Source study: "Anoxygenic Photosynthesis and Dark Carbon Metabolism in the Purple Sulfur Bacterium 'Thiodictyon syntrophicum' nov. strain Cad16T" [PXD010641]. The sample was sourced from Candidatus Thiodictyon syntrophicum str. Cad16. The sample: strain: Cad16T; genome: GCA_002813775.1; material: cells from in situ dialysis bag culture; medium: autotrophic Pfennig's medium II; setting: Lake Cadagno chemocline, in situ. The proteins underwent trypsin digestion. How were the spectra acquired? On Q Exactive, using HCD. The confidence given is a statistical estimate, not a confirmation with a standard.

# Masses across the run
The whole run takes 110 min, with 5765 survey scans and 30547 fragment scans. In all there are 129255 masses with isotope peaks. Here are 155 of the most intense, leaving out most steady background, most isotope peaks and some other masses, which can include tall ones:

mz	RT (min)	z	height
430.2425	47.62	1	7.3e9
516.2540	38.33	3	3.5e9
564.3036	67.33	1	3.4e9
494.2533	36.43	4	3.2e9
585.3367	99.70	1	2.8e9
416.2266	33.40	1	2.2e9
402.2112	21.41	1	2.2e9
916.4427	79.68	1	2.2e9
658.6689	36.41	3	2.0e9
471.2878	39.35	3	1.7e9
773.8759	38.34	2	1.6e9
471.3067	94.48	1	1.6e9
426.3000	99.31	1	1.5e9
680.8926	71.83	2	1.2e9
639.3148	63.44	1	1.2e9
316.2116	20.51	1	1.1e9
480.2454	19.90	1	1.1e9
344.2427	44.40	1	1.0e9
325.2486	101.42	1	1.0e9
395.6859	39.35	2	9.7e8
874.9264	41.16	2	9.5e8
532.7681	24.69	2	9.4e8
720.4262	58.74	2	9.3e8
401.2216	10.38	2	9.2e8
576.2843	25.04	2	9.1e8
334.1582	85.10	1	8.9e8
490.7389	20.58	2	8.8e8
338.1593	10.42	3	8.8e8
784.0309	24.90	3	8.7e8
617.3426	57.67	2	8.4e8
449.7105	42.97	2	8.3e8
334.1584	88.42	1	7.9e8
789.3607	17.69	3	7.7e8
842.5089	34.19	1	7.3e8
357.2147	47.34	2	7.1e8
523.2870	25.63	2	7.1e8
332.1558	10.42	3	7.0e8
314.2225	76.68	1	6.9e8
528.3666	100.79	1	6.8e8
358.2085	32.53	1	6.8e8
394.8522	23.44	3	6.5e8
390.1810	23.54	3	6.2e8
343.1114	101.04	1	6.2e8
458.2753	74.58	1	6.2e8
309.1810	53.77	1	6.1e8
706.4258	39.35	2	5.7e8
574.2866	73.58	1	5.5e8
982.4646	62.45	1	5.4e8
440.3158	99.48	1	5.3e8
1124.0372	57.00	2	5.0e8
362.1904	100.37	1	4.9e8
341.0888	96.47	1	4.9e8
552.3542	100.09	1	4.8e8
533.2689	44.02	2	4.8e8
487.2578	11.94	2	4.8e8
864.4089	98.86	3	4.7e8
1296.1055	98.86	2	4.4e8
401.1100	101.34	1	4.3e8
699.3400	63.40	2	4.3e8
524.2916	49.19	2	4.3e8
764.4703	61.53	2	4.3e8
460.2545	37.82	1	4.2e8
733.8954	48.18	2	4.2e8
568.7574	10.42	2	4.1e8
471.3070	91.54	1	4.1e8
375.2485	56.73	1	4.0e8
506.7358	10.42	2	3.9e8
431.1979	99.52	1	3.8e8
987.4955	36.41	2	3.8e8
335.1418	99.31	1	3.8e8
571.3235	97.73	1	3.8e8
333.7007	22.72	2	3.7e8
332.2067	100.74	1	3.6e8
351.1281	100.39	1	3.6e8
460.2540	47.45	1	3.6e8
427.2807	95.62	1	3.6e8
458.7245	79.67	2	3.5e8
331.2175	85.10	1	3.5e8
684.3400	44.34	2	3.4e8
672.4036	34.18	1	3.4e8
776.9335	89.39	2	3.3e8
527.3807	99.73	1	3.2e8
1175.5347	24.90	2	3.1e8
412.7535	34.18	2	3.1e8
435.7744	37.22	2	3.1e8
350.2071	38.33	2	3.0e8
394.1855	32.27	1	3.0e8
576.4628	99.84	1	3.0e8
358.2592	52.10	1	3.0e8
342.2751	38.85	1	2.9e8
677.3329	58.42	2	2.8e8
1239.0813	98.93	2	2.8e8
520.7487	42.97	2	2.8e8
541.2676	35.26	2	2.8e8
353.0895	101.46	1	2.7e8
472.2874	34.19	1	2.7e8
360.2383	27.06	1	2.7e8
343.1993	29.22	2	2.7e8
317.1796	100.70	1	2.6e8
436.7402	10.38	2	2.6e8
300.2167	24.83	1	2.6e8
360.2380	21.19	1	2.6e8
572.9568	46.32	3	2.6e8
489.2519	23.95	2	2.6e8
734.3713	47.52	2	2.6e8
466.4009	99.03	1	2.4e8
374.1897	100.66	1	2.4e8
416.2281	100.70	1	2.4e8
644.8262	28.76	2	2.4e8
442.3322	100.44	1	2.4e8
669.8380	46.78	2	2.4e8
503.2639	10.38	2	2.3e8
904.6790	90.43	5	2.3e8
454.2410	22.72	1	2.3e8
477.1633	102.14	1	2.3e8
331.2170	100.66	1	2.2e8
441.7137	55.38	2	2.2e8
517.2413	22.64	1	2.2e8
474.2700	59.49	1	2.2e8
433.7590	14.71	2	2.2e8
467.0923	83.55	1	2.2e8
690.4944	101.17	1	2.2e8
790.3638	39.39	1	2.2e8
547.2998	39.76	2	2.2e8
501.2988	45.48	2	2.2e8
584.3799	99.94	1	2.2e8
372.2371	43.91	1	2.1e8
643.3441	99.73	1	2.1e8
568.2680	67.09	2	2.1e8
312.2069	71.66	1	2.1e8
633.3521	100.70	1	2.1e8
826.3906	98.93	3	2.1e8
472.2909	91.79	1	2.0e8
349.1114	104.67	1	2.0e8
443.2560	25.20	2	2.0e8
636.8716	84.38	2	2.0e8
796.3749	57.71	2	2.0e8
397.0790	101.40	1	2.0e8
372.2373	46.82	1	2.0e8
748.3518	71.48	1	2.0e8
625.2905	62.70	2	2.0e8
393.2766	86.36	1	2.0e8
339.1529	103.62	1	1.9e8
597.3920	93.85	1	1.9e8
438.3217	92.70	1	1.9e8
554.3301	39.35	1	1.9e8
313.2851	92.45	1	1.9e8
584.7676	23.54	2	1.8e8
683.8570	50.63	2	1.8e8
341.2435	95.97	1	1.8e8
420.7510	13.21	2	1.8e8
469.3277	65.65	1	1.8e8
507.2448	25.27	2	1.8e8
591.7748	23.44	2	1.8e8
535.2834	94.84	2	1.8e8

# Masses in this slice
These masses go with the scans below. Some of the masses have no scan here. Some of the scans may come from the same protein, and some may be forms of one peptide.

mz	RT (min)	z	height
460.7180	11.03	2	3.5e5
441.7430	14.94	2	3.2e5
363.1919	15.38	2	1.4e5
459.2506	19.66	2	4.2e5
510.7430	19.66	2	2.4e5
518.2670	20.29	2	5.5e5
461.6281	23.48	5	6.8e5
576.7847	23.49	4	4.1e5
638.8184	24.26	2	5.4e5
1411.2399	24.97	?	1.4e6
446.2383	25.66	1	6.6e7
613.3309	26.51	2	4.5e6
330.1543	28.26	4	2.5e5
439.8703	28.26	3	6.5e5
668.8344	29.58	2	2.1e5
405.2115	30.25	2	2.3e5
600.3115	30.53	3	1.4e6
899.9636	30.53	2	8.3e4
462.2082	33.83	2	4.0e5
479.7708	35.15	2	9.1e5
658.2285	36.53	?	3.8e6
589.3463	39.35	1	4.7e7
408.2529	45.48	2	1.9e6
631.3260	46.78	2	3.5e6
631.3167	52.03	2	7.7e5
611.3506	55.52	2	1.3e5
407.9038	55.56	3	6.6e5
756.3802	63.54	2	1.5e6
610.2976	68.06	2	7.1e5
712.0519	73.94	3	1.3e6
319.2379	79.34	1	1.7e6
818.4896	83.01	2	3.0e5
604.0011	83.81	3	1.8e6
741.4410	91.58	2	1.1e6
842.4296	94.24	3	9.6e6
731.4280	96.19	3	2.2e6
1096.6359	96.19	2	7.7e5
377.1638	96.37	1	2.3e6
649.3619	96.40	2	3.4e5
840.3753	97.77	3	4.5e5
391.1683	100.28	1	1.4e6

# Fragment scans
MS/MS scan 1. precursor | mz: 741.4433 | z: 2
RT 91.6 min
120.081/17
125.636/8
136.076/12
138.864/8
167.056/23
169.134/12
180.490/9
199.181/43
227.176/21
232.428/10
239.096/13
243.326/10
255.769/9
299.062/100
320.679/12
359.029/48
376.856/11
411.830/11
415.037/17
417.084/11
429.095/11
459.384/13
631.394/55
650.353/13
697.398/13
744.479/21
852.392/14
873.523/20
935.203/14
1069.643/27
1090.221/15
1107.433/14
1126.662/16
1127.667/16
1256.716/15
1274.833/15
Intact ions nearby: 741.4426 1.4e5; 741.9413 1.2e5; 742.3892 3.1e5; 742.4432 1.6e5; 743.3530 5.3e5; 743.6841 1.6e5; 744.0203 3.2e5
Rank 1: LIEGPVEIPFVIR (very likely, 95%)
Protein: SAM-dependent methyltransferase (THSYN_12190, A0A2K8U7W7, Candidatus Thiodictyon)
Peak annotations: 631.39 [y5]; 744.48 [y6]; 873.52 [y7]; 1069.64 [y9]; 1126.66 [y10]; 227.18 [b2]; 199.18 [a2]; 120.08 [Imm-F]; 1127.67 [y10 isotope]

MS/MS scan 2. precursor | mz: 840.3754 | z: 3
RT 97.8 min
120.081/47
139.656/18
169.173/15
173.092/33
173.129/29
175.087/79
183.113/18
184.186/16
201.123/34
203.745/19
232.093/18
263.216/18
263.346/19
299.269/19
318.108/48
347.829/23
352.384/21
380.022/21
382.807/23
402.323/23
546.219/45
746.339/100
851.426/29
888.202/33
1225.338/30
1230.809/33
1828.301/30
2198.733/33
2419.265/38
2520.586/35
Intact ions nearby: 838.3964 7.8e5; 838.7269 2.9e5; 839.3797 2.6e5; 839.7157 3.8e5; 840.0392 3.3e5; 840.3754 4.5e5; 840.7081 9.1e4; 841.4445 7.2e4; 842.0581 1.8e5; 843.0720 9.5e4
Rank 1: unidentified

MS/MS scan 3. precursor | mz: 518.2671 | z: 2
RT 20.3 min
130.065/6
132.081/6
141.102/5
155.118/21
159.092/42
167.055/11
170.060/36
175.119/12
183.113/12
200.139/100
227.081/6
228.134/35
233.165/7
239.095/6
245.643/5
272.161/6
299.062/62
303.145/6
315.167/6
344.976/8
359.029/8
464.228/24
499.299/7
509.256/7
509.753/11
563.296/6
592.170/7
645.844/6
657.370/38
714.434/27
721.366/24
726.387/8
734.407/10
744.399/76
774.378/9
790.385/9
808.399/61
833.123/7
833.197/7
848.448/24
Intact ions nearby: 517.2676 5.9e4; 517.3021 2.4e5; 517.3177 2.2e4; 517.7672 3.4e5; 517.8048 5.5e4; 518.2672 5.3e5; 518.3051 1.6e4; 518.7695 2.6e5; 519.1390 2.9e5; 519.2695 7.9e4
Rank 1: NLSGTVAM[Oxidation]AR (near certain, 99%)
Protein: Peptidyl-prolyl cis-trans isomerase (THSYN_04120, A0A2K8U3V1, Candidatus Thiodictyon)
Peak annotations: 175.12 [y1]; 464.23 [y4]; 563.30 [y5]; 721.37 [y7]; 808.40 [y8]; 228.13 [b2]; 315.17 [b3]; 499.30 [y5-CH4SO]; 657.37 [y7-CH4SO]; 744.40 [y8-CH4SO]; 200.14 [a2]; 509.75 [precursor-NH3 2+]; 272.16 [int. TVA]

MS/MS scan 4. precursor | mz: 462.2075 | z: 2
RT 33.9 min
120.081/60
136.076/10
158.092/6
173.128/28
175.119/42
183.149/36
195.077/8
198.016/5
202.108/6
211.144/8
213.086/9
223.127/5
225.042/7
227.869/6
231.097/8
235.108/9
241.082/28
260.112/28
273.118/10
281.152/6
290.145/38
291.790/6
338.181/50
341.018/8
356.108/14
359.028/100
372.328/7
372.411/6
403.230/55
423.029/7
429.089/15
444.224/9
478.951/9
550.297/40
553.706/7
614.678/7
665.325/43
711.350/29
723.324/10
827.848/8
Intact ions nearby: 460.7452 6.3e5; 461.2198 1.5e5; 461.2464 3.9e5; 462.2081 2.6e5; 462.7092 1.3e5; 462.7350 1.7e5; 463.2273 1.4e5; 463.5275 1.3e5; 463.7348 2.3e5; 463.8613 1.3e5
Rank 1: EEDFIDR (near certain, 99%)
Protein: DNA gyrase subunit A (gyrA, A0A2K8UC59, Candidatus Thiodictyon)
Peak annotations: 175.12 [y1]; 290.15 [y2]; 403.23 [y3]; 550.30 [y4]; 665.33 [y5]; 158.09 [y1-NH3]; 273.12 [y2-NH3]; 241.08 [b2-H2O]; 356.11 [b3-H2O]; 231.10 [a2]; 120.08 [Imm-F]

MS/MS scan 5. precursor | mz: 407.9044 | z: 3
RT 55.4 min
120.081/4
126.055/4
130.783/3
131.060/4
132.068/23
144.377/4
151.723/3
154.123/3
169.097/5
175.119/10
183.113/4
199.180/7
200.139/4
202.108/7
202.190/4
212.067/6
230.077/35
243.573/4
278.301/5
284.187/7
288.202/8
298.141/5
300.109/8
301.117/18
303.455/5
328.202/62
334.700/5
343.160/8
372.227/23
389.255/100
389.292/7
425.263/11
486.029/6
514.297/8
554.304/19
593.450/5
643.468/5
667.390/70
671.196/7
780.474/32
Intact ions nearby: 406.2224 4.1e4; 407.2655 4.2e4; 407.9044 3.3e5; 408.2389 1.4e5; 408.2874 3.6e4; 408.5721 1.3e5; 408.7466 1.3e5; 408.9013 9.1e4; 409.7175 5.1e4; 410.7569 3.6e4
Rank 1: VDNLILEHLR (near certain, 99%)
Protein: Uncharacterized protein (THSYN_09505, A0A2K8U6I6, Candidatus Thiodictyon)
Peak annotations: 175.12 [y1]; 288.20 [y2]; 425.26 [y3]; 554.30 [y4]; 667.39 [y5]; 780.47 [y6]; 343.16 [int. DNL]

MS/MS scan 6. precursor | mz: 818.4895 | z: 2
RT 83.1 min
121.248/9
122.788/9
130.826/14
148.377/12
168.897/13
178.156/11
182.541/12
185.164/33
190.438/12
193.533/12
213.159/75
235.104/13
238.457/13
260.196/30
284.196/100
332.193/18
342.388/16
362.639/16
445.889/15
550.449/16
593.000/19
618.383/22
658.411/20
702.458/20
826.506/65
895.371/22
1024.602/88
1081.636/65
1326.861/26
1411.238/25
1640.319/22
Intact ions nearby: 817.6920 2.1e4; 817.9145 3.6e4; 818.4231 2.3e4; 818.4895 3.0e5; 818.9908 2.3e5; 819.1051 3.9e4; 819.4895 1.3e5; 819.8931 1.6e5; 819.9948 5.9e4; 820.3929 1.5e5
Rank 1: LVALGTGPTPLLGADLK (very likely, 90%)
Protein: Uncharacterized protein (THSYN_15400, A0A2K8U9I5, Candidatus Thiodictyon)
Peak annotations: 260.20 [y2]; 826.51 [y8]; 1024.60 [y10]; 213.16 [b2]; 284.20 [b3]; 185.16 [a2]

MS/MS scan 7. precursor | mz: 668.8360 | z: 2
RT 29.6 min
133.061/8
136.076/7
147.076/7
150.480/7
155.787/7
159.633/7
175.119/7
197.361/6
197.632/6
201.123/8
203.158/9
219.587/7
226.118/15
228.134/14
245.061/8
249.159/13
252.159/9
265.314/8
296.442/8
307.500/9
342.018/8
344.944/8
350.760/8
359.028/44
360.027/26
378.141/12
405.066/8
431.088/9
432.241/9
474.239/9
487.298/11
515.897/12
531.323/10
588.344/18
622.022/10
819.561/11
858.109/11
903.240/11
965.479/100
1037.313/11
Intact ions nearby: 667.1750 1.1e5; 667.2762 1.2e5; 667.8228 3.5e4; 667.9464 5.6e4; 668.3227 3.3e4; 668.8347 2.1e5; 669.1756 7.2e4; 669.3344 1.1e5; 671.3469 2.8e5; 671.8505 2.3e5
Rank 1: no confident match

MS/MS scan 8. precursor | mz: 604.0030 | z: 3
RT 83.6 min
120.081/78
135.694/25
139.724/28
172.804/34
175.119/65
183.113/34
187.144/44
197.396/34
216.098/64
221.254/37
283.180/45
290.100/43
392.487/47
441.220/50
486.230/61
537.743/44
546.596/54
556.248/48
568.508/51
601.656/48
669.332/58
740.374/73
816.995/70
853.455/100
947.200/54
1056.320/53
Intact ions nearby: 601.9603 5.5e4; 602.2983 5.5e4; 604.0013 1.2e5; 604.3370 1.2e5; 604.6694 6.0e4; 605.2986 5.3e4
Rank 1: LTTNFGPILIALDHER (very likely, 90%)
Protein: Peptidyl-prolyl cis-trans isomerase (THSYN_04120, A0A2K8U3V1, Candidatus Thiodictyon)
Peak annotations: 175.12 [y1]; 441.22 [y3]; 556.25 [y4]; 669.33 [y5]; 740.37 [y6]; 853.46 [y7]; 187.14 [a2]; 120.08 [Imm-F]

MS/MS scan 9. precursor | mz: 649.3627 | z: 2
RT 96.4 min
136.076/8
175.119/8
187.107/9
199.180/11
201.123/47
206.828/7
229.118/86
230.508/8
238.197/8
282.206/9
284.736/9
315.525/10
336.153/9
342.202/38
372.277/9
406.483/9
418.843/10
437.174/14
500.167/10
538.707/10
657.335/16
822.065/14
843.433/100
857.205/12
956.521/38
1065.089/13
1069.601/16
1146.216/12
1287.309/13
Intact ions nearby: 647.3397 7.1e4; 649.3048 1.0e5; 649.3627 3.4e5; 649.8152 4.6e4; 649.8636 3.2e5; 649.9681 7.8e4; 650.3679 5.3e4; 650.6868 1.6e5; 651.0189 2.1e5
Rank 1: DILISVTSFFR (near certain, 99%)
Protein: PAS domain S-box protein (THSYN_02150, A0A2K8U2V8, Candidatus Thiodictyon)
Peak annotations: 175.12 [y1]; 657.34 [y5]; 843.43 [y7]; 956.52 [y8]; 1069.60 [y9]; 229.12 [b2]; 342.20 [b3]; 201.12 [a2]; 187.11 [int. SV]; 336.15 [int. TSF]

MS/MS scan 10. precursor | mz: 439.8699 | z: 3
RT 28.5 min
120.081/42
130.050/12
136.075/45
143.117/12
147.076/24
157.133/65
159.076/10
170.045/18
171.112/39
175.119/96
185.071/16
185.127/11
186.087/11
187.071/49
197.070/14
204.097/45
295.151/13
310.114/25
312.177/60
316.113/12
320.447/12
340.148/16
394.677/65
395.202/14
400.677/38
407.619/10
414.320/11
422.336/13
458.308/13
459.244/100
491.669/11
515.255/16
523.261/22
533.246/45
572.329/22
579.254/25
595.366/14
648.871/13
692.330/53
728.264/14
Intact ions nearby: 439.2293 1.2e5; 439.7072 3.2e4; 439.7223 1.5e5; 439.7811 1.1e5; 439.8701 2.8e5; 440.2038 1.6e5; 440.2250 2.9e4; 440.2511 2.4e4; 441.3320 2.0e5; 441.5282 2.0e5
Rank 1: DGHYDGTLFHR (very likely, 85%)
Protein: Peptidyl-prolyl cis-trans isomerase (THSYN_04120, A0A2K8U3V1, Candidatus Thiodictyon)
Peak annotations: 175.12 [y1]; 312.18 [y2]; 459.24 [y3]; 572.33 [y4]; 310.11 [b3]; 295.15 [y2-NH3]; 728.26 [b7-H2O]; 120.08 [Imm-F]; 136.08 [Imm-Y]

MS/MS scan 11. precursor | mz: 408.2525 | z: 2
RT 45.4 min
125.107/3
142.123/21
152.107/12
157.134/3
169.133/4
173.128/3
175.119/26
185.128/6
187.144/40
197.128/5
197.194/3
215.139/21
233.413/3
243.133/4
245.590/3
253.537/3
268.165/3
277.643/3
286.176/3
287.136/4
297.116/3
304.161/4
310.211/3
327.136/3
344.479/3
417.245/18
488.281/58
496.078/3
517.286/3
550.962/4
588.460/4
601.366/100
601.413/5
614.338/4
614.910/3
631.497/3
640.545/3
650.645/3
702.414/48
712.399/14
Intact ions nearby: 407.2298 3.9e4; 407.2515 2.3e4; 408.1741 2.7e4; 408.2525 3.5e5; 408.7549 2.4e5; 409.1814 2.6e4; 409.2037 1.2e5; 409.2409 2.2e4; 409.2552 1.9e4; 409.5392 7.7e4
Rank 1: LTLALER (near certain, 99%)
Protein: Uncharacterized protein (THSYN_15400, A0A2K8U9I5, Candidatus Thiodictyon)
Peak annotations: 175.12 [y1]; 304.16 [y2]; 417.25 [y3]; 488.28 [y4]; 601.37 [y5]; 702.41 [y6]; 215.14 [b2]; 287.14 [y2-NH3]; 197.13 [b2-H2O]; 310.21 [b3-H2O]; 187.14 [a2]; 157.13 [int. LA-CO]; 185.13 [int. LA]; 243.13 [int. LE]; 268.17 [int. TLA-H2O]; 286.18 [int. TLA]

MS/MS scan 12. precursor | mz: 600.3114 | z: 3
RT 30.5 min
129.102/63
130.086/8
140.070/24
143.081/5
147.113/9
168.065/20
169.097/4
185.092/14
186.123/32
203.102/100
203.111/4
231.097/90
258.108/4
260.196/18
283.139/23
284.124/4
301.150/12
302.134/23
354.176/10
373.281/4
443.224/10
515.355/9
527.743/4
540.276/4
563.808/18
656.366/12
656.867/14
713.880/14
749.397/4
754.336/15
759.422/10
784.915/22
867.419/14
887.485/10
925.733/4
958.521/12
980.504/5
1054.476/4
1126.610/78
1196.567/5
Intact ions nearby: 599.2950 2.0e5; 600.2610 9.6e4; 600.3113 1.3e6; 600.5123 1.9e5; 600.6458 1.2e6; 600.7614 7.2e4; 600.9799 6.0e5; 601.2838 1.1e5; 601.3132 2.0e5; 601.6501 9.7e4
Rank 1: TEAADGKPAAQEDAAILK (near certain, 99%)
Protein: Uncharacterized protein (THSYN_15400, A0A2K8U9I5, Candidatus Thiodictyon)
Peak annotations: 147.11 [y1]; 260.20 [y2]; 373.28 [y3]; 515.36 [y5]; 759.42 [y7]; 887.49 [y8]; 958.52 [y9]; 1126.61 [y11]; 563.81 [y11 2+]; 656.37 [y13 2+]; 713.88 [y14 2+]; 749.40 [y15 2+]; 784.92 [y16 2+]; 231.10 [b2]; 302.13 [b3]; 129.10 [y1-H2O]; 130.09 [y1-NH3]; 284.12 [b3-H2O]; 203.10 [a2]; 143.08 [int. AA]; 169.10 [int. PA]; 186.12 [int. GK]; 258.11 [int. QE]; 301.15 [int. DGK]; 656.87 [y13 2+ isotope]

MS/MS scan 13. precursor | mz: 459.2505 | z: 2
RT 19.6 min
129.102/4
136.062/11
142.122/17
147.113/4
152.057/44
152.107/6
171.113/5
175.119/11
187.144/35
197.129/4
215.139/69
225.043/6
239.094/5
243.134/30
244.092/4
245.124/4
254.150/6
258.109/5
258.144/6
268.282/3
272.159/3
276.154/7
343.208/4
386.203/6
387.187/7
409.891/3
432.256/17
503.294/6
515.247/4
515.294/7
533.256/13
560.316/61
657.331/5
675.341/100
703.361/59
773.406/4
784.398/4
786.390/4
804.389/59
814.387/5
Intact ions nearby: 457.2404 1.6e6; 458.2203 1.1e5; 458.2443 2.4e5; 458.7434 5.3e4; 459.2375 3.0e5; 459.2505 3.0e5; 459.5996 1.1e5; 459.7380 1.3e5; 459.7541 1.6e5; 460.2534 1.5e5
Rank 1: LTGLEQEK (near certain, 99%)
Protein: DNA gyrase subunit A (gyrA, A0A2K8UC59, Candidatus Thiodictyon)
Peak annotations: 147.11 [y1]; 276.15 [y2]; 533.26 [y4]; 703.36 [y6]; 215.14 [b2]; 272.16 [b3]; 129.10 [y1-H2O]; 258.14 [y2-H2O]; 386.20 [y3-H2O]; 387.19 [y3-NH3]; 515.25 [y4-H2O]; 197.13 [b2-H2O]; 254.15 [b3-H2O]; 187.14 [a2]
Apparently also in the isolation window: IEDGAGLSR [z=2] - 175.12 [y1]; 243.13 [b2]; 432.26 [y4]; 503.29 [y5]; 560.32 [y6]; 675.34 [y7]

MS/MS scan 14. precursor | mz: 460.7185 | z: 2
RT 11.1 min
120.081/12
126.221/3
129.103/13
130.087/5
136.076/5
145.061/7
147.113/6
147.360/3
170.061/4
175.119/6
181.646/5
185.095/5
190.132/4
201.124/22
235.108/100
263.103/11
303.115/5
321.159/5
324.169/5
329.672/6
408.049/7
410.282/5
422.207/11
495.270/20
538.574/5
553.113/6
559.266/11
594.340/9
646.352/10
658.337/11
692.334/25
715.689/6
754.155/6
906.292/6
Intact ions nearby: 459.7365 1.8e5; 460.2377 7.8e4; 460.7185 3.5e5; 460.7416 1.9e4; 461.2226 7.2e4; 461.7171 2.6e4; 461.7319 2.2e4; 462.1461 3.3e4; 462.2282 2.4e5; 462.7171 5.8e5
Rank 1: DFVHM[Oxidation]QK (likely, 75%)
Protein: Uncharacterized protein (THSYN_15400, A0A2K8U9I5, Candidatus Thiodictyon), if the peptide is right
Peak annotations: 147.11 [y1]; 422.21 [y3]; 559.27 [y4]; 658.34 [y5]; 329.67 [y5 2+]; 263.10 [b2]; 129.10 [y1-H2O]; 130.09 [y1-NH3]; 495.27 [y4-CH4SO]; 594.34 [y5-CH4SO]; 321.16 [y5-NH3 2+]; 235.11 [a2]; 120.08 [Imm-F]

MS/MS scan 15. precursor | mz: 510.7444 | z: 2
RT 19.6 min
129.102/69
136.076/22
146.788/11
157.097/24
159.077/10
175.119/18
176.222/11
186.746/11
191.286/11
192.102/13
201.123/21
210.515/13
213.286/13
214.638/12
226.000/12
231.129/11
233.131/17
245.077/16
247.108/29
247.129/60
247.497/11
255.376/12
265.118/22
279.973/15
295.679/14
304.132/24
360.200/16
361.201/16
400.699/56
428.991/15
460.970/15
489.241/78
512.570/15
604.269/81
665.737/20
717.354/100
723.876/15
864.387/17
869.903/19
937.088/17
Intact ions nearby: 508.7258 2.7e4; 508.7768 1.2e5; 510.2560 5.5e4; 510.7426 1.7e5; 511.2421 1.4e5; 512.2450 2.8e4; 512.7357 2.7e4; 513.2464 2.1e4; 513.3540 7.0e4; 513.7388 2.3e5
Rank 1: GVM[Oxidation]LDEGQR (near certain, 99%)
Protein: DNA gyrase subunit A (gyrA, A0A2K8UC59, Candidatus Thiodictyon)
Peak annotations: 175.12 [y1]; 360.20 [y3]; 489.24 [y4]; 604.27 [y5]; 717.35 [y6]; 864.39 [y7]; 157.10 [b2]; 304.13 [b3]; 129.10 [a2]; 245.08 [int. DE]

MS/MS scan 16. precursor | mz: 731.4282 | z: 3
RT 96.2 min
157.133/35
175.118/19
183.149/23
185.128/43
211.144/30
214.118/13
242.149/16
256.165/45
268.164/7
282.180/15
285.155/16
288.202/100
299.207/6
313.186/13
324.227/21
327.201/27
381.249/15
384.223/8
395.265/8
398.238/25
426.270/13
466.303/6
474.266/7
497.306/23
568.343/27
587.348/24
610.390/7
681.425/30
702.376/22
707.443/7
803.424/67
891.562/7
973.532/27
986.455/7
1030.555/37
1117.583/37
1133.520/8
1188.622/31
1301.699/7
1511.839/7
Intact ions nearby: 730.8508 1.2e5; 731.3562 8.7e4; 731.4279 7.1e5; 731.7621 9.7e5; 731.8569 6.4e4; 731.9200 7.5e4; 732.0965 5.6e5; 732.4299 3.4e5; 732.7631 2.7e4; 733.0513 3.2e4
Rank 1: ALAAAVALPIIASGGITDLADIR (near certain, 99%)
Protein: 1-(5-phosphoribosyl)-5-[(5-phosphoribosylamino)methylideneamino] imidazole-4-carboxamide isomerase (hisA, A0A2K8U5P3, Candidatus Thiodictyon)
Peak annotations: 175.12 [y1]; 288.20 [y2]; 474.27 [y4]; 587.35 [y5]; 702.38 [y6]; 803.42 [y7]; 973.53 [y9]; 1030.56 [y10]; 1117.58 [y11]; 1188.62 [y12]; 1301.70 [y13]; 1511.84 [y15]; 185.13 [b2]; 256.17 [b3]; 327.20 [b4]; 398.24 [b5]; 497.31 [b6]; 568.34 [b7]; 681.43 [b8]; 891.56 [b10]; 157.13 [a2]; 299.21 [a4]; 183.15 [int. LP-CO]; 211.14 [int. LP]; 214.12 [int. AAA]; 242.15 [int. AAV]; 282.18 [int. ALP]; 313.19 [int. AAAV]; 324.23 [int. LPI]; 381.25 [int. VALP]; 395.27 [int. ALPI]

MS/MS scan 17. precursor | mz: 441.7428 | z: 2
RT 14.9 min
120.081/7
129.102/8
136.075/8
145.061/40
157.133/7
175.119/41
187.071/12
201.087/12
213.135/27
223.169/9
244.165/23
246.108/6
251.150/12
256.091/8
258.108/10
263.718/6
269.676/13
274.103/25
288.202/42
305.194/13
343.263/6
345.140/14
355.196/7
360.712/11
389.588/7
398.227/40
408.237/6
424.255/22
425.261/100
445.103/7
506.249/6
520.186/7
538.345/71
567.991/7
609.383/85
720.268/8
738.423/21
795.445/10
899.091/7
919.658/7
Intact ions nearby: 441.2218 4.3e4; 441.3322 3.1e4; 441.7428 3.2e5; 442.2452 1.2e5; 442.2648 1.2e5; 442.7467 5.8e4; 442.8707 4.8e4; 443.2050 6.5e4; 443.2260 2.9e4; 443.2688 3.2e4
Rank 1: SGEALHLR (near certain, 99%)
Protein: Uncharacterized protein (THSYN_15400, A0A2K8U9I5, Candidatus Thiodictyon)
Peak annotations: 175.12 [y1]; 288.20 [y2]; 425.26 [y3]; 538.35 [y4]; 269.68 [y4 2+]; 609.38 [y5]; 305.19 [y5 2+]; 738.42 [y6]; 795.45 [y7]; 398.23 [y7 2+]; 145.06 [b2]; 274.10 [b3]; 345.14 [b4]; 408.24 [y3-NH3]; 360.71 [y6-H2O 2+]; 256.09 [b3-H2O]; 246.11 [a3]; 187.07 [int. GE]; 201.09 [int. EA]; 251.15 [int. LH]; 258.11 [int. GEA]

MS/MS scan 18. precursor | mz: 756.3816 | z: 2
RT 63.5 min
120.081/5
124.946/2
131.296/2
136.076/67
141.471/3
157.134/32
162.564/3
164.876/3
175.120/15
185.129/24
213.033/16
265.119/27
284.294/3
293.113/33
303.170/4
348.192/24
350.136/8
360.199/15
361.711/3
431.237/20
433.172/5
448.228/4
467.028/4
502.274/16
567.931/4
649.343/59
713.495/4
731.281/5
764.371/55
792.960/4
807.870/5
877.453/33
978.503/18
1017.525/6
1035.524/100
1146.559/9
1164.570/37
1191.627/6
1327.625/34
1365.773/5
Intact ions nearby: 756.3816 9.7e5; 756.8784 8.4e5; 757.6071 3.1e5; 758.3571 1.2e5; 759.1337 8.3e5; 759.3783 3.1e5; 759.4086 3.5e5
Rank 1: AIYEGTLDFAAGQR (near certain, 99%)
Protein: 1-(5-phosphoribosyl)-5-[(5-phosphoribosylamino)methylideneamino] imidazole-4-carboxamide isomerase (hisA, A0A2K8U5P3, Candidatus Thiodictyon)
Peak annotations: 175.12 [y1]; 360.20 [y3]; 431.24 [y4]; 502.27 [y5]; 649.34 [y6]; 764.37 [y7]; 877.45 [y8]; 978.50 [y9]; 1035.52 [y10]; 1164.57 [y11]; 1327.63 [y12]; 185.13 [b2]; 348.19 [b3]; 1146.56 [y11-H2O]; 157.13 [a2]; 265.12 [int. YE-CO]; 293.11 [int. YE]; 350.14 [int. YEG]; 120.08 [Imm-F]; 136.08 [Imm-Y]

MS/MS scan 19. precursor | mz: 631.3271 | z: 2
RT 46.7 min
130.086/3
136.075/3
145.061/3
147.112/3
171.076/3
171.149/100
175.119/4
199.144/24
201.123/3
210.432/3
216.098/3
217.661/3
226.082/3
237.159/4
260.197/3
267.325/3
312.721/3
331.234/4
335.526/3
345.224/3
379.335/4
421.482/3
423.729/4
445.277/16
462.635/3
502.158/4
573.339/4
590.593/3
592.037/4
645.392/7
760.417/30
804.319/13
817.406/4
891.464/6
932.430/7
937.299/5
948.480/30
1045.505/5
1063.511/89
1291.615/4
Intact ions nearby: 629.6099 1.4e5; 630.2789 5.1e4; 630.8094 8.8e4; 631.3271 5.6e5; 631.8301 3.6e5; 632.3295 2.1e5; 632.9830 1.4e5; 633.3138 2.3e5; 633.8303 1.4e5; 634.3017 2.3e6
Rank 1: VVDGMDTVNAIK (near certain, 99%)
Protein: Peptidyl-prolyl cis-trans isomerase (THSYN_04120, A0A2K8U3V1, Candidatus Thiodictyon)
Peak annotations: 147.11 [y1]; 260.20 [y2]; 331.23 [y3]; 445.28 [y4]; 645.39 [y6]; 760.42 [y7]; 891.46 [y8]; 948.48 [y9]; 1063.51 [y10]; 199.14 [b2]; 130.09 [y1-NH3]; 1045.51 [y10-H2O]; 171.15 [a2]; 201.12 [int. TV]

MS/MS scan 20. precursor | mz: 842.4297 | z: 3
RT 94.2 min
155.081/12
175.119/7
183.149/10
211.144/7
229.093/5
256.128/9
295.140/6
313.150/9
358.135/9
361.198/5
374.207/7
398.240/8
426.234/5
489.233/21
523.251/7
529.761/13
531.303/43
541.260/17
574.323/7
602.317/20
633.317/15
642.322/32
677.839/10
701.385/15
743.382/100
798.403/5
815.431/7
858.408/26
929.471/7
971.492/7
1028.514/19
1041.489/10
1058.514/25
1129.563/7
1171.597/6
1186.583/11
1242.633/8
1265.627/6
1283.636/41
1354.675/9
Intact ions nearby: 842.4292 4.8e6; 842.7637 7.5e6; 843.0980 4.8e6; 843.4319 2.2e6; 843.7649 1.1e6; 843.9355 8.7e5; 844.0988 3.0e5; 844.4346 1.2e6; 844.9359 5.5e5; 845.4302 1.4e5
Rank 1: no reliable match

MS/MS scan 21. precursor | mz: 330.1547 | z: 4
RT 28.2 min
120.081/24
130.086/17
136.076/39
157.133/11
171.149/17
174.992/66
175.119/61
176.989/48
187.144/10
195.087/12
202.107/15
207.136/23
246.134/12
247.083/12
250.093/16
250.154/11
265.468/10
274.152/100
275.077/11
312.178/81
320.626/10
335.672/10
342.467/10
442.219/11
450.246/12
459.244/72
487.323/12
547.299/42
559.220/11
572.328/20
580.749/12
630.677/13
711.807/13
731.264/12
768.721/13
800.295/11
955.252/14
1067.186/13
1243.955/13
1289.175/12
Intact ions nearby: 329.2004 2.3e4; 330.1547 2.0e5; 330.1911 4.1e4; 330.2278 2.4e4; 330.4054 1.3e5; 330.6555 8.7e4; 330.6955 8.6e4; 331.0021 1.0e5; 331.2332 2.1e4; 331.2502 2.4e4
The same neutral mass as scan 10, in a different charge state and at about the same time. Recurring here: scan 10's y1, y2, y3 and y4.
Rank 1: DGHYDGTLFHR (very likely, 85%)
Protein: Peptidyl-prolyl cis-trans isomerase (THSYN_04120, A0A2K8U3V1, Candidatus Thiodictyon)
Peak annotations: 175.12 [y1]; 312.18 [y2]; 459.24 [y3]; 572.33 [y4]; 442.22 [y3-NH3]; 120.08 [Imm-F]; 136.08 [Imm-Y]

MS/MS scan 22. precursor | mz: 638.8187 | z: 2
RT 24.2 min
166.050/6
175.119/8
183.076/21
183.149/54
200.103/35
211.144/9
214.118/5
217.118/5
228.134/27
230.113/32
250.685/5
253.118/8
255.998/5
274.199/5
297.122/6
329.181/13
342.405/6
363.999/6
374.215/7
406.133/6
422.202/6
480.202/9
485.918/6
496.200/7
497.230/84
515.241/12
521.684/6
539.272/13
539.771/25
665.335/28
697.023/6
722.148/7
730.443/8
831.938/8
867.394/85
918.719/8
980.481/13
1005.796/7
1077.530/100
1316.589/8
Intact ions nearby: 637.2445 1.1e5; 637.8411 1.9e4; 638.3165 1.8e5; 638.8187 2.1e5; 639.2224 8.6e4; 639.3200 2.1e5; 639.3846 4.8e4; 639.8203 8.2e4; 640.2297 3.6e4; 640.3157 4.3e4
Rank 1: AQPISDYQAQR (near certain, 99%)
Protein: DNA gyrase subunit A (gyrA, A0A2K8UC59, Candidatus Thiodictyon)
Peak annotations: 175.12 [y1]; 374.22 [y3]; 665.34 [y5]; 867.39 [y7]; 980.48 [y8]; 1077.53 [y9]; 539.27 [y9 2+]; 200.10 [b2]; 183.08 [b2-NH3]; 183.15 [int. PI-CO]; 211.14 [int. PI]

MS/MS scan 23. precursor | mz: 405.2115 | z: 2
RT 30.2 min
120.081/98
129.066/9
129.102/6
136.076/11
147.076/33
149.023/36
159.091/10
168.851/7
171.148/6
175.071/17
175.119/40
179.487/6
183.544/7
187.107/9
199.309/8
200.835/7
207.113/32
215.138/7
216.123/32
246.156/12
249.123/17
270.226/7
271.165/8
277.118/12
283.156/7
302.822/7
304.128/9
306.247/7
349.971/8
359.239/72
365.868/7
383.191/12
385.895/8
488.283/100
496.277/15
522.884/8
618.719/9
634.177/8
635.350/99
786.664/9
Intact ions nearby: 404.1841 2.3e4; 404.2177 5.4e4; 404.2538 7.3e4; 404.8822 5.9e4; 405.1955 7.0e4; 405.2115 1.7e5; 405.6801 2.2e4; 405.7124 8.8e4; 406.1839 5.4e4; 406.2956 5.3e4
Rank 1: SSFELAR (near certain, 99%)
Protein: SAM-dependent methyltransferase (THSYN_12190, A0A2K8U7W7, Candidatus Thiodictyon)
Peak annotations: 175.12 [y1]; 246.16 [y2]; 359.24 [y3]; 488.28 [y4]; 635.35 [y5]; 175.07 [b2]; 304.13 [b3-H2O]; 147.08 [a2]; 249.12 [int. FE-CO]; 277.12 [int. FE]; 120.08 [Imm-F]

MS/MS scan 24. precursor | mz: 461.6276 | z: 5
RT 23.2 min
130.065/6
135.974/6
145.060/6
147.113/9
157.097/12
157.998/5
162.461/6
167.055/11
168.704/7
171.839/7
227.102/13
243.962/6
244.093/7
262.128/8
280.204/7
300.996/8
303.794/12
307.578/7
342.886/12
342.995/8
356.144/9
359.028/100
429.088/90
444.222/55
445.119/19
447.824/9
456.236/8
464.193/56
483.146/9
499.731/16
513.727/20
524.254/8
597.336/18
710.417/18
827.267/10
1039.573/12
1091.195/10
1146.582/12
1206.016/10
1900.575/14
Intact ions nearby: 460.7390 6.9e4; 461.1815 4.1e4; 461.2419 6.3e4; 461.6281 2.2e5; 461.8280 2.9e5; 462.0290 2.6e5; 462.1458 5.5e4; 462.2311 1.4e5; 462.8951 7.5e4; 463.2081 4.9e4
Rank 1: TGGHHGHQDVPEENVLIEHAK (very likely, 90%)
Protein: Peptidyl-prolyl cis-trans isomerase (THSYN_04120, A0A2K8U3V1, Candidatus Thiodictyon)
Peak annotations: 147.11 [y1]; 597.34 [y5]; 710.42 [y6]; 464.19 [b9 2+]; 513.73 [b10 2+]

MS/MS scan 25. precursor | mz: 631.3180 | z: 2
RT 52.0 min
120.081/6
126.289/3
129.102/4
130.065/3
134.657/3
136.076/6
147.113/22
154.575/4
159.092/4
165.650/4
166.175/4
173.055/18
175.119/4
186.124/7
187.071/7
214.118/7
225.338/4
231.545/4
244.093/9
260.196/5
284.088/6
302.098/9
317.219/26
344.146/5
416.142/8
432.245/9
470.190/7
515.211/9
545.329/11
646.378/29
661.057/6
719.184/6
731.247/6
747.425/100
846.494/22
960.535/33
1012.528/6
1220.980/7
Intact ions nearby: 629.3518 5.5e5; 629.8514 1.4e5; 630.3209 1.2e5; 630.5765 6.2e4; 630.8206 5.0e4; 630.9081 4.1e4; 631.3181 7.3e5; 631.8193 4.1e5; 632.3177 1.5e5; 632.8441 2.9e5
Rank 1: DGENVTTLDGLK (near certain, 99%)
Protein: SAM-dependent methyltransferase (THSYN_12190, A0A2K8U7W7, Candidatus Thiodictyon)
Peak annotations: 147.11 [y1]; 260.20 [y2]; 317.22 [y3]; 432.25 [y4]; 545.33 [y5]; 646.38 [y6]; 747.43 [y7]; 846.49 [y8]; 960.54 [y9]; 173.06 [b2]; 302.10 [b3]; 416.14 [b4]; 515.21 [b5]; 129.10 [y1-H2O]; 284.09 [b3-H2O]; 186.12 [int. NV-CO]; 187.07 [int. GE]; 214.12 [int. NV]; 244.09 [int. EN]

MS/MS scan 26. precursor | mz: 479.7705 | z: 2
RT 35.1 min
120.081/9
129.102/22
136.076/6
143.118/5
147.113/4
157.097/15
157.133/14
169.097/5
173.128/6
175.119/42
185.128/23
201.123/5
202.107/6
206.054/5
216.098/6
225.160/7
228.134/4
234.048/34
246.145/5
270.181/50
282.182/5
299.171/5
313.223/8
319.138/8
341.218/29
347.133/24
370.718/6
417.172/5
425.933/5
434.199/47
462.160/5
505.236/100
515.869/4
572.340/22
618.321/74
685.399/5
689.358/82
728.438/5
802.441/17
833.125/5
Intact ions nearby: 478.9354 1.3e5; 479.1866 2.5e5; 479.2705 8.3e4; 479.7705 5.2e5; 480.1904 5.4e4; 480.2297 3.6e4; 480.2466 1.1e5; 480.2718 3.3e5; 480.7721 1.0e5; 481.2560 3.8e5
Rank 1: GVIAIAGSDR (near certain, 99%)
Protein: DNA gyrase subunit A (gyrA, A0A2K8UC59, Candidatus Thiodictyon)
Peak annotations: 175.12 [y1]; 434.20 [y4]; 505.24 [y5]; 618.32 [y6]; 689.36 [y7]; 802.44 [y8]; 157.10 [b2]; 270.18 [b3]; 341.22 [b4]; 417.17 [y4-NH3]; 129.10 [a2]; 313.22 [a4]; 157.13 [int. IA-CO]; 185.13 [int. IA]; 216.10 [int. AGS]

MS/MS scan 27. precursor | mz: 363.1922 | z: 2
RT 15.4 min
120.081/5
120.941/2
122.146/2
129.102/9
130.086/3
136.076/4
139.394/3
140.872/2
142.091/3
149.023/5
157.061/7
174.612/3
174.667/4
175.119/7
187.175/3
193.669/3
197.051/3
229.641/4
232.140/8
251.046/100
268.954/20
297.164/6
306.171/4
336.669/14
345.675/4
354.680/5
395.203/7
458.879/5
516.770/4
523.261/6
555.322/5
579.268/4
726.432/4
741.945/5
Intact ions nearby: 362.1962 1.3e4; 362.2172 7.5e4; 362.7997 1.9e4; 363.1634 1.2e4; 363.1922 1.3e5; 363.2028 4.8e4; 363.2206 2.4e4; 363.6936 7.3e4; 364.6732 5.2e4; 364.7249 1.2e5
Rank 1: none found

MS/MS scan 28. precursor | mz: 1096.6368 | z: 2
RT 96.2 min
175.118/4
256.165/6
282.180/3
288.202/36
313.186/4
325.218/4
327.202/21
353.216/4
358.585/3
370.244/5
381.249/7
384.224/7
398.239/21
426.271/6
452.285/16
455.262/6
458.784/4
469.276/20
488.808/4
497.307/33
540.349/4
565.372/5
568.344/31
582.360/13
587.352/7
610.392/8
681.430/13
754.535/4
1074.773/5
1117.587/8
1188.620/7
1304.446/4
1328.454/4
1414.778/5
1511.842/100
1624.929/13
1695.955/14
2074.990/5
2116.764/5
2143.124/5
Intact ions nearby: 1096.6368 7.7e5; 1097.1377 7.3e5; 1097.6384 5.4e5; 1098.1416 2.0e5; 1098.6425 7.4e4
The same neutral mass as scan 16, in a different charge state and at about the same time. Recurring here: that scan's b7, b8, y1, y2, y5, y11, y12 and y15.
Rank 1: ALAAAVALPIIASGGITDLADIR (near certain, 99%)
Protein: 1-(5-phosphoribosyl)-5-[(5-phosphoribosylamino)methylideneamino] imidazole-4-carboxamide isomerase (hisA, A0A2K8U5P3, Candidatus Thiodictyon)
Peak annotations: 175.12 [y1]; 288.20 [y2]; 587.35 [y5]; 1117.59 [y11]; 1188.62 [y12]; 1414.78 [y14]; 1511.84 [y15]; 1624.93 [y16]; 1695.96 [y17]; 256.17 [b3]; 327.20 [b4]; 398.24 [b5]; 497.31 [b6]; 568.34 [b7]; 681.43 [b8]; 370.24 [a5]; 540.35 [a7]; 282.18 [int. ALP]; 313.19 [int. AAAV]; 381.25 [int. VALP]

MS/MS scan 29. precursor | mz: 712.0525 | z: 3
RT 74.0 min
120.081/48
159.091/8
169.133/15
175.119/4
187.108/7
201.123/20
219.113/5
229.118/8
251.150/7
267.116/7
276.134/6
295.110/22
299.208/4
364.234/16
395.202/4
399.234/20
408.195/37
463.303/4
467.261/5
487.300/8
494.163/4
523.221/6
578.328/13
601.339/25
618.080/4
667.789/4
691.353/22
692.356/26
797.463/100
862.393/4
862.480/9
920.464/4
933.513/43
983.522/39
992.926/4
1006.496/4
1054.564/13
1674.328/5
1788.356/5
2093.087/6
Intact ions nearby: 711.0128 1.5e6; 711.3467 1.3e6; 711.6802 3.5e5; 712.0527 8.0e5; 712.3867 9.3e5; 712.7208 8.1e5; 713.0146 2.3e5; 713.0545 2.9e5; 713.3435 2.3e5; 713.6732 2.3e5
Rank 1: LHLVDLNGAFAGEPVNGAAIR (near certain, 99%)
Protein: 1-(5-phosphoribosyl)-5-[(5-phosphoribosylamino)methylideneamino] imidazole-4-carboxamide isomerase (hisA, A0A2K8U5P3, Candidatus Thiodictyon)
Peak annotations: 175.12 [y1]; 487.30 [y5]; 601.34 [y6]; 797.46 [y8]; 399.23 [y8 2+]; 983.52 [y10]; 1054.56 [y11]; 251.15 [b2]; 364.23 [b3]; 463.30 [b4]; 578.33 [b5]; 862.48 [b8]; 933.51 [b9]; 467.26 [b9 2+]; 201.12 [int. DL-CO]; 219.11 [int. AF]; 229.12 [int. DL]; 276.13 [int. GAF]; 120.08 [Imm-F]

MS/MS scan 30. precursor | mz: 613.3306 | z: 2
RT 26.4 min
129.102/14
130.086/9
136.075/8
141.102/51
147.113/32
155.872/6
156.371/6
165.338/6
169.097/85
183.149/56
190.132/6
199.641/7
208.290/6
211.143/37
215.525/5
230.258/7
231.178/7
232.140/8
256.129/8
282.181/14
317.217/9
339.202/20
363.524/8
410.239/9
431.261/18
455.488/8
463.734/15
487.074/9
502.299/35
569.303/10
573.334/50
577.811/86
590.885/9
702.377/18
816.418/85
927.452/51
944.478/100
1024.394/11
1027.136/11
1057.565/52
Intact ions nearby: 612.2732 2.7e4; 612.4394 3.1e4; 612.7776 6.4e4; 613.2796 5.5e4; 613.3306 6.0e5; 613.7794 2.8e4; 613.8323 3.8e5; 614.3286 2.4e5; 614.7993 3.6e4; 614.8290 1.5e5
Rank 1: APIQNEAANGLK (near certain, 99%)
Protein: Peptidyl-prolyl cis-trans isomerase (THSYN_04120, A0A2K8U3V1, Candidatus Thiodictyon)
Peak annotations: 147.11 [y1]; 317.22 [y3]; 431.26 [y4]; 502.30 [y5]; 573.33 [y6]; 702.38 [y7]; 816.42 [y8]; 944.48 [y9]; 1057.57 [y10]; 577.81 [y11 2+]; 169.10 [b2]; 282.18 [b3]; 410.24 [b4]; 129.10 [y1-H2O]; 130.09 [y1-NH3]; 927.45 [y9-NH3]; 463.73 [y9-H2O 2+]; 569.30 [y11-NH3 2+]; 141.10 [a2]; 183.15 [int. PI-CO]; 211.14 [int. PI]; 339.20 [int. PIQ]

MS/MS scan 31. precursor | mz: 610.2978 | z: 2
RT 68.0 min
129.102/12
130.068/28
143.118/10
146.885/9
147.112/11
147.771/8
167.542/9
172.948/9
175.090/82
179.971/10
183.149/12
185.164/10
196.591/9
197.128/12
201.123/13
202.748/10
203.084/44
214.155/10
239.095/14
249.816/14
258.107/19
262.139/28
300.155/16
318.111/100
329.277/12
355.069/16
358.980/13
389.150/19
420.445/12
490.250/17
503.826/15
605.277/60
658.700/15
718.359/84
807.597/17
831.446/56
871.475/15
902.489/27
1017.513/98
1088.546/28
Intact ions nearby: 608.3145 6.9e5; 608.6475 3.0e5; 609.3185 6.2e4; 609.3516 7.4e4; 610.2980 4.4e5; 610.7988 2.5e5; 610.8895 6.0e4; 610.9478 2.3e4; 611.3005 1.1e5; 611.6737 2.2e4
Rank 1: MADALLDDLDK (near certain, 99%)
Protein: DNA gyrase subunit A (gyrA, A0A2K8UC59, Candidatus Thiodictyon)
Peak annotations: 147.11 [y1]; 262.14 [y2]; 490.25 [y4]; 605.28 [y5]; 718.36 [y6]; 831.45 [y7]; 902.49 [y8]; 1017.51 [y9]; 1088.55 [y10]; 203.08 [b2]; 318.11 [b3]; 389.15 [b4]; 129.10 [y1-H2O]; 175.09 [a2]; 258.11 [int. ADA]; 300.16 [int. DAL]

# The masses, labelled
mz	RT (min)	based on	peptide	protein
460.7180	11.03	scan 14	DFVHM[Oxidation]QK (uncertain)	Uncharacterized protein (A0A2K8U9I5), if the peptide is right
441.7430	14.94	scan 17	SGEALHLR	Uncharacterized protein (A0A2K8U9I5)
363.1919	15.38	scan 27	unknown	-
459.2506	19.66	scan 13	LTGLEQEK	gyrA
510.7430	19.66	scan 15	GVM[Oxidation]LDEGQR	gyrA
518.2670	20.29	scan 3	NLSGTVAM[Oxidation]AR	Peptidyl-prolyl cis-trans isomerase (A0A2K8U3V1)
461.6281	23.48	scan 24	TGGHHGHQDVPEENVLIEHAK	Peptidyl-prolyl cis-trans isomerase (A0A2K8U3V1)
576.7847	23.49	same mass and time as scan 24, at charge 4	TGGHHGHQDVPEENVLIEHAK	Peptidyl-prolyl cis-trans isomerase (A0A2K8U3V1)
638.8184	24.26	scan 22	AQPISDYQAQR	gyrA
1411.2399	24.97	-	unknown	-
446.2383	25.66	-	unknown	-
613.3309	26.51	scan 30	APIQNEAANGLK	Peptidyl-prolyl cis-trans isomerase (A0A2K8U3V1)
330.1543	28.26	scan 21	DGHYDGTLFHR	Peptidyl-prolyl cis-trans isomerase (A0A2K8U3V1)
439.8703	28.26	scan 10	DGHYDGTLFHR	Peptidyl-prolyl cis-trans isomerase (A0A2K8U3V1)
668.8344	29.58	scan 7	unknown	-
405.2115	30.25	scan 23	SSFELAR	SAM-dependent methyltransferase (A0A2K8U7W7)
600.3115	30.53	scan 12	TEAADGKPAAQEDAAILK	Uncharacterized protein (A0A2K8U9I5)
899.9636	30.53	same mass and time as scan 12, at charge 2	TEAADGKPAAQEDAAILK	Uncharacterized protein (A0A2K8U9I5)
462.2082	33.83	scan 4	EEDFIDR	gyrA
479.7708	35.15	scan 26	GVIAIAGSDR	gyrA
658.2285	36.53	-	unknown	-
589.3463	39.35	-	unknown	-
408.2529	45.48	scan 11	LTLALER	Uncharacterized protein (A0A2K8U9I5)
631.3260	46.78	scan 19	VVDGMDTVNAIK	Peptidyl-prolyl cis-trans isomerase (A0A2K8U3V1)
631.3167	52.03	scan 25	DGENVTTLDGLK	SAM-dependent methyltransferase (A0A2K8U7W7)
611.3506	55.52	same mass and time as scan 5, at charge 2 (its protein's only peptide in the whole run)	VDNLILEHLR	Uncharacterized protein (A0A2K8U6I6) (rests on one peptide)
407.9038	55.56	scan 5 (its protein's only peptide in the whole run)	VDNLILEHLR	Uncharacterized protein (A0A2K8U6I6) (rests on one peptide)
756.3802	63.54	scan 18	AIYEGTLDFAAGQR	hisA
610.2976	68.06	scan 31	MADALLDDLDK	gyrA
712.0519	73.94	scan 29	LHLVDLNGAFAGEPVNGAAIR	hisA
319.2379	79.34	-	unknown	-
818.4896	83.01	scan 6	LVALGTGPTPLLGADLK	Uncharacterized protein (A0A2K8U9I5)
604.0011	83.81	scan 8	LTTNFGPILIALDHER	Peptidyl-prolyl cis-trans isomerase (A0A2K8U3V1)
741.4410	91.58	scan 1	LIEGPVEIPFVIR	SAM-dependent methyltransferase (A0A2K8U7W7)
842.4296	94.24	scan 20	unknown	-
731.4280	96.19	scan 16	ALAAAVALPIIASGGITDLADIR	hisA
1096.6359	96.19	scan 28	ALAAAVALPIIASGGITDLADIR	hisA
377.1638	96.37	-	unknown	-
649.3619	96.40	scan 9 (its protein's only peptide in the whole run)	DILISVTSFFR	PAS domain S-box protein (A0A2K8U2V8) (rests on one peptide)
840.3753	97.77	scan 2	unknown	-
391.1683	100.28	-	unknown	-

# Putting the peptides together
- Scans 1, 23 and 25: 3 peptides of SAM-dependent methyltransferase (THSYN_12190, A0A2K8U7W7, Candidatus Thiodictyon). These scans cover residues 515-521, 652-663 and 672-684 of its 703 residues.
- Scans 3, 8, 10, 19, 21, 24 and 30: 6 peptides of Peptidyl-prolyl cis-trans isomerase (THSYN_04120, A0A2K8U3V1, Candidatus Thiodictyon). These scans cover residues 4-19, 33-43, 66-87, 124-135 and 139-159 of its 163 residues.
- Scans 4, 13, 15, 22, 26 and 31: 6 peptides of DNA gyrase subunit A (gyrA, A0A2K8UC59, Candidatus Thiodictyon). These scans cover residues 130-140, 468-475, 553-563, 576-582, 725-733 and 771-780 of its 894 residues.
- Scans 6, 11, 12 and 17: 4 peptides of Uncharacterized protein (THSYN_15400, A0A2K8U9I5, Candidatus Thiodictyon). These scans cover residues 204-221, 235-241, 288-295 and 426-442 of its 466 residues. Scan 14 may belong here too.
- Scans 16, 18, 28 and 29: 3 peptides of 1-(5-phosphoribosyl)-5-[(5-phosphoribosylamino)methylideneamino] imidazole-4-carboxamide isomerase (hisA, A0A2K8U5P3, Candidatus Thiodictyon). These scans cover residues 47-67, 185-207 and 229-242 of its 252 residues.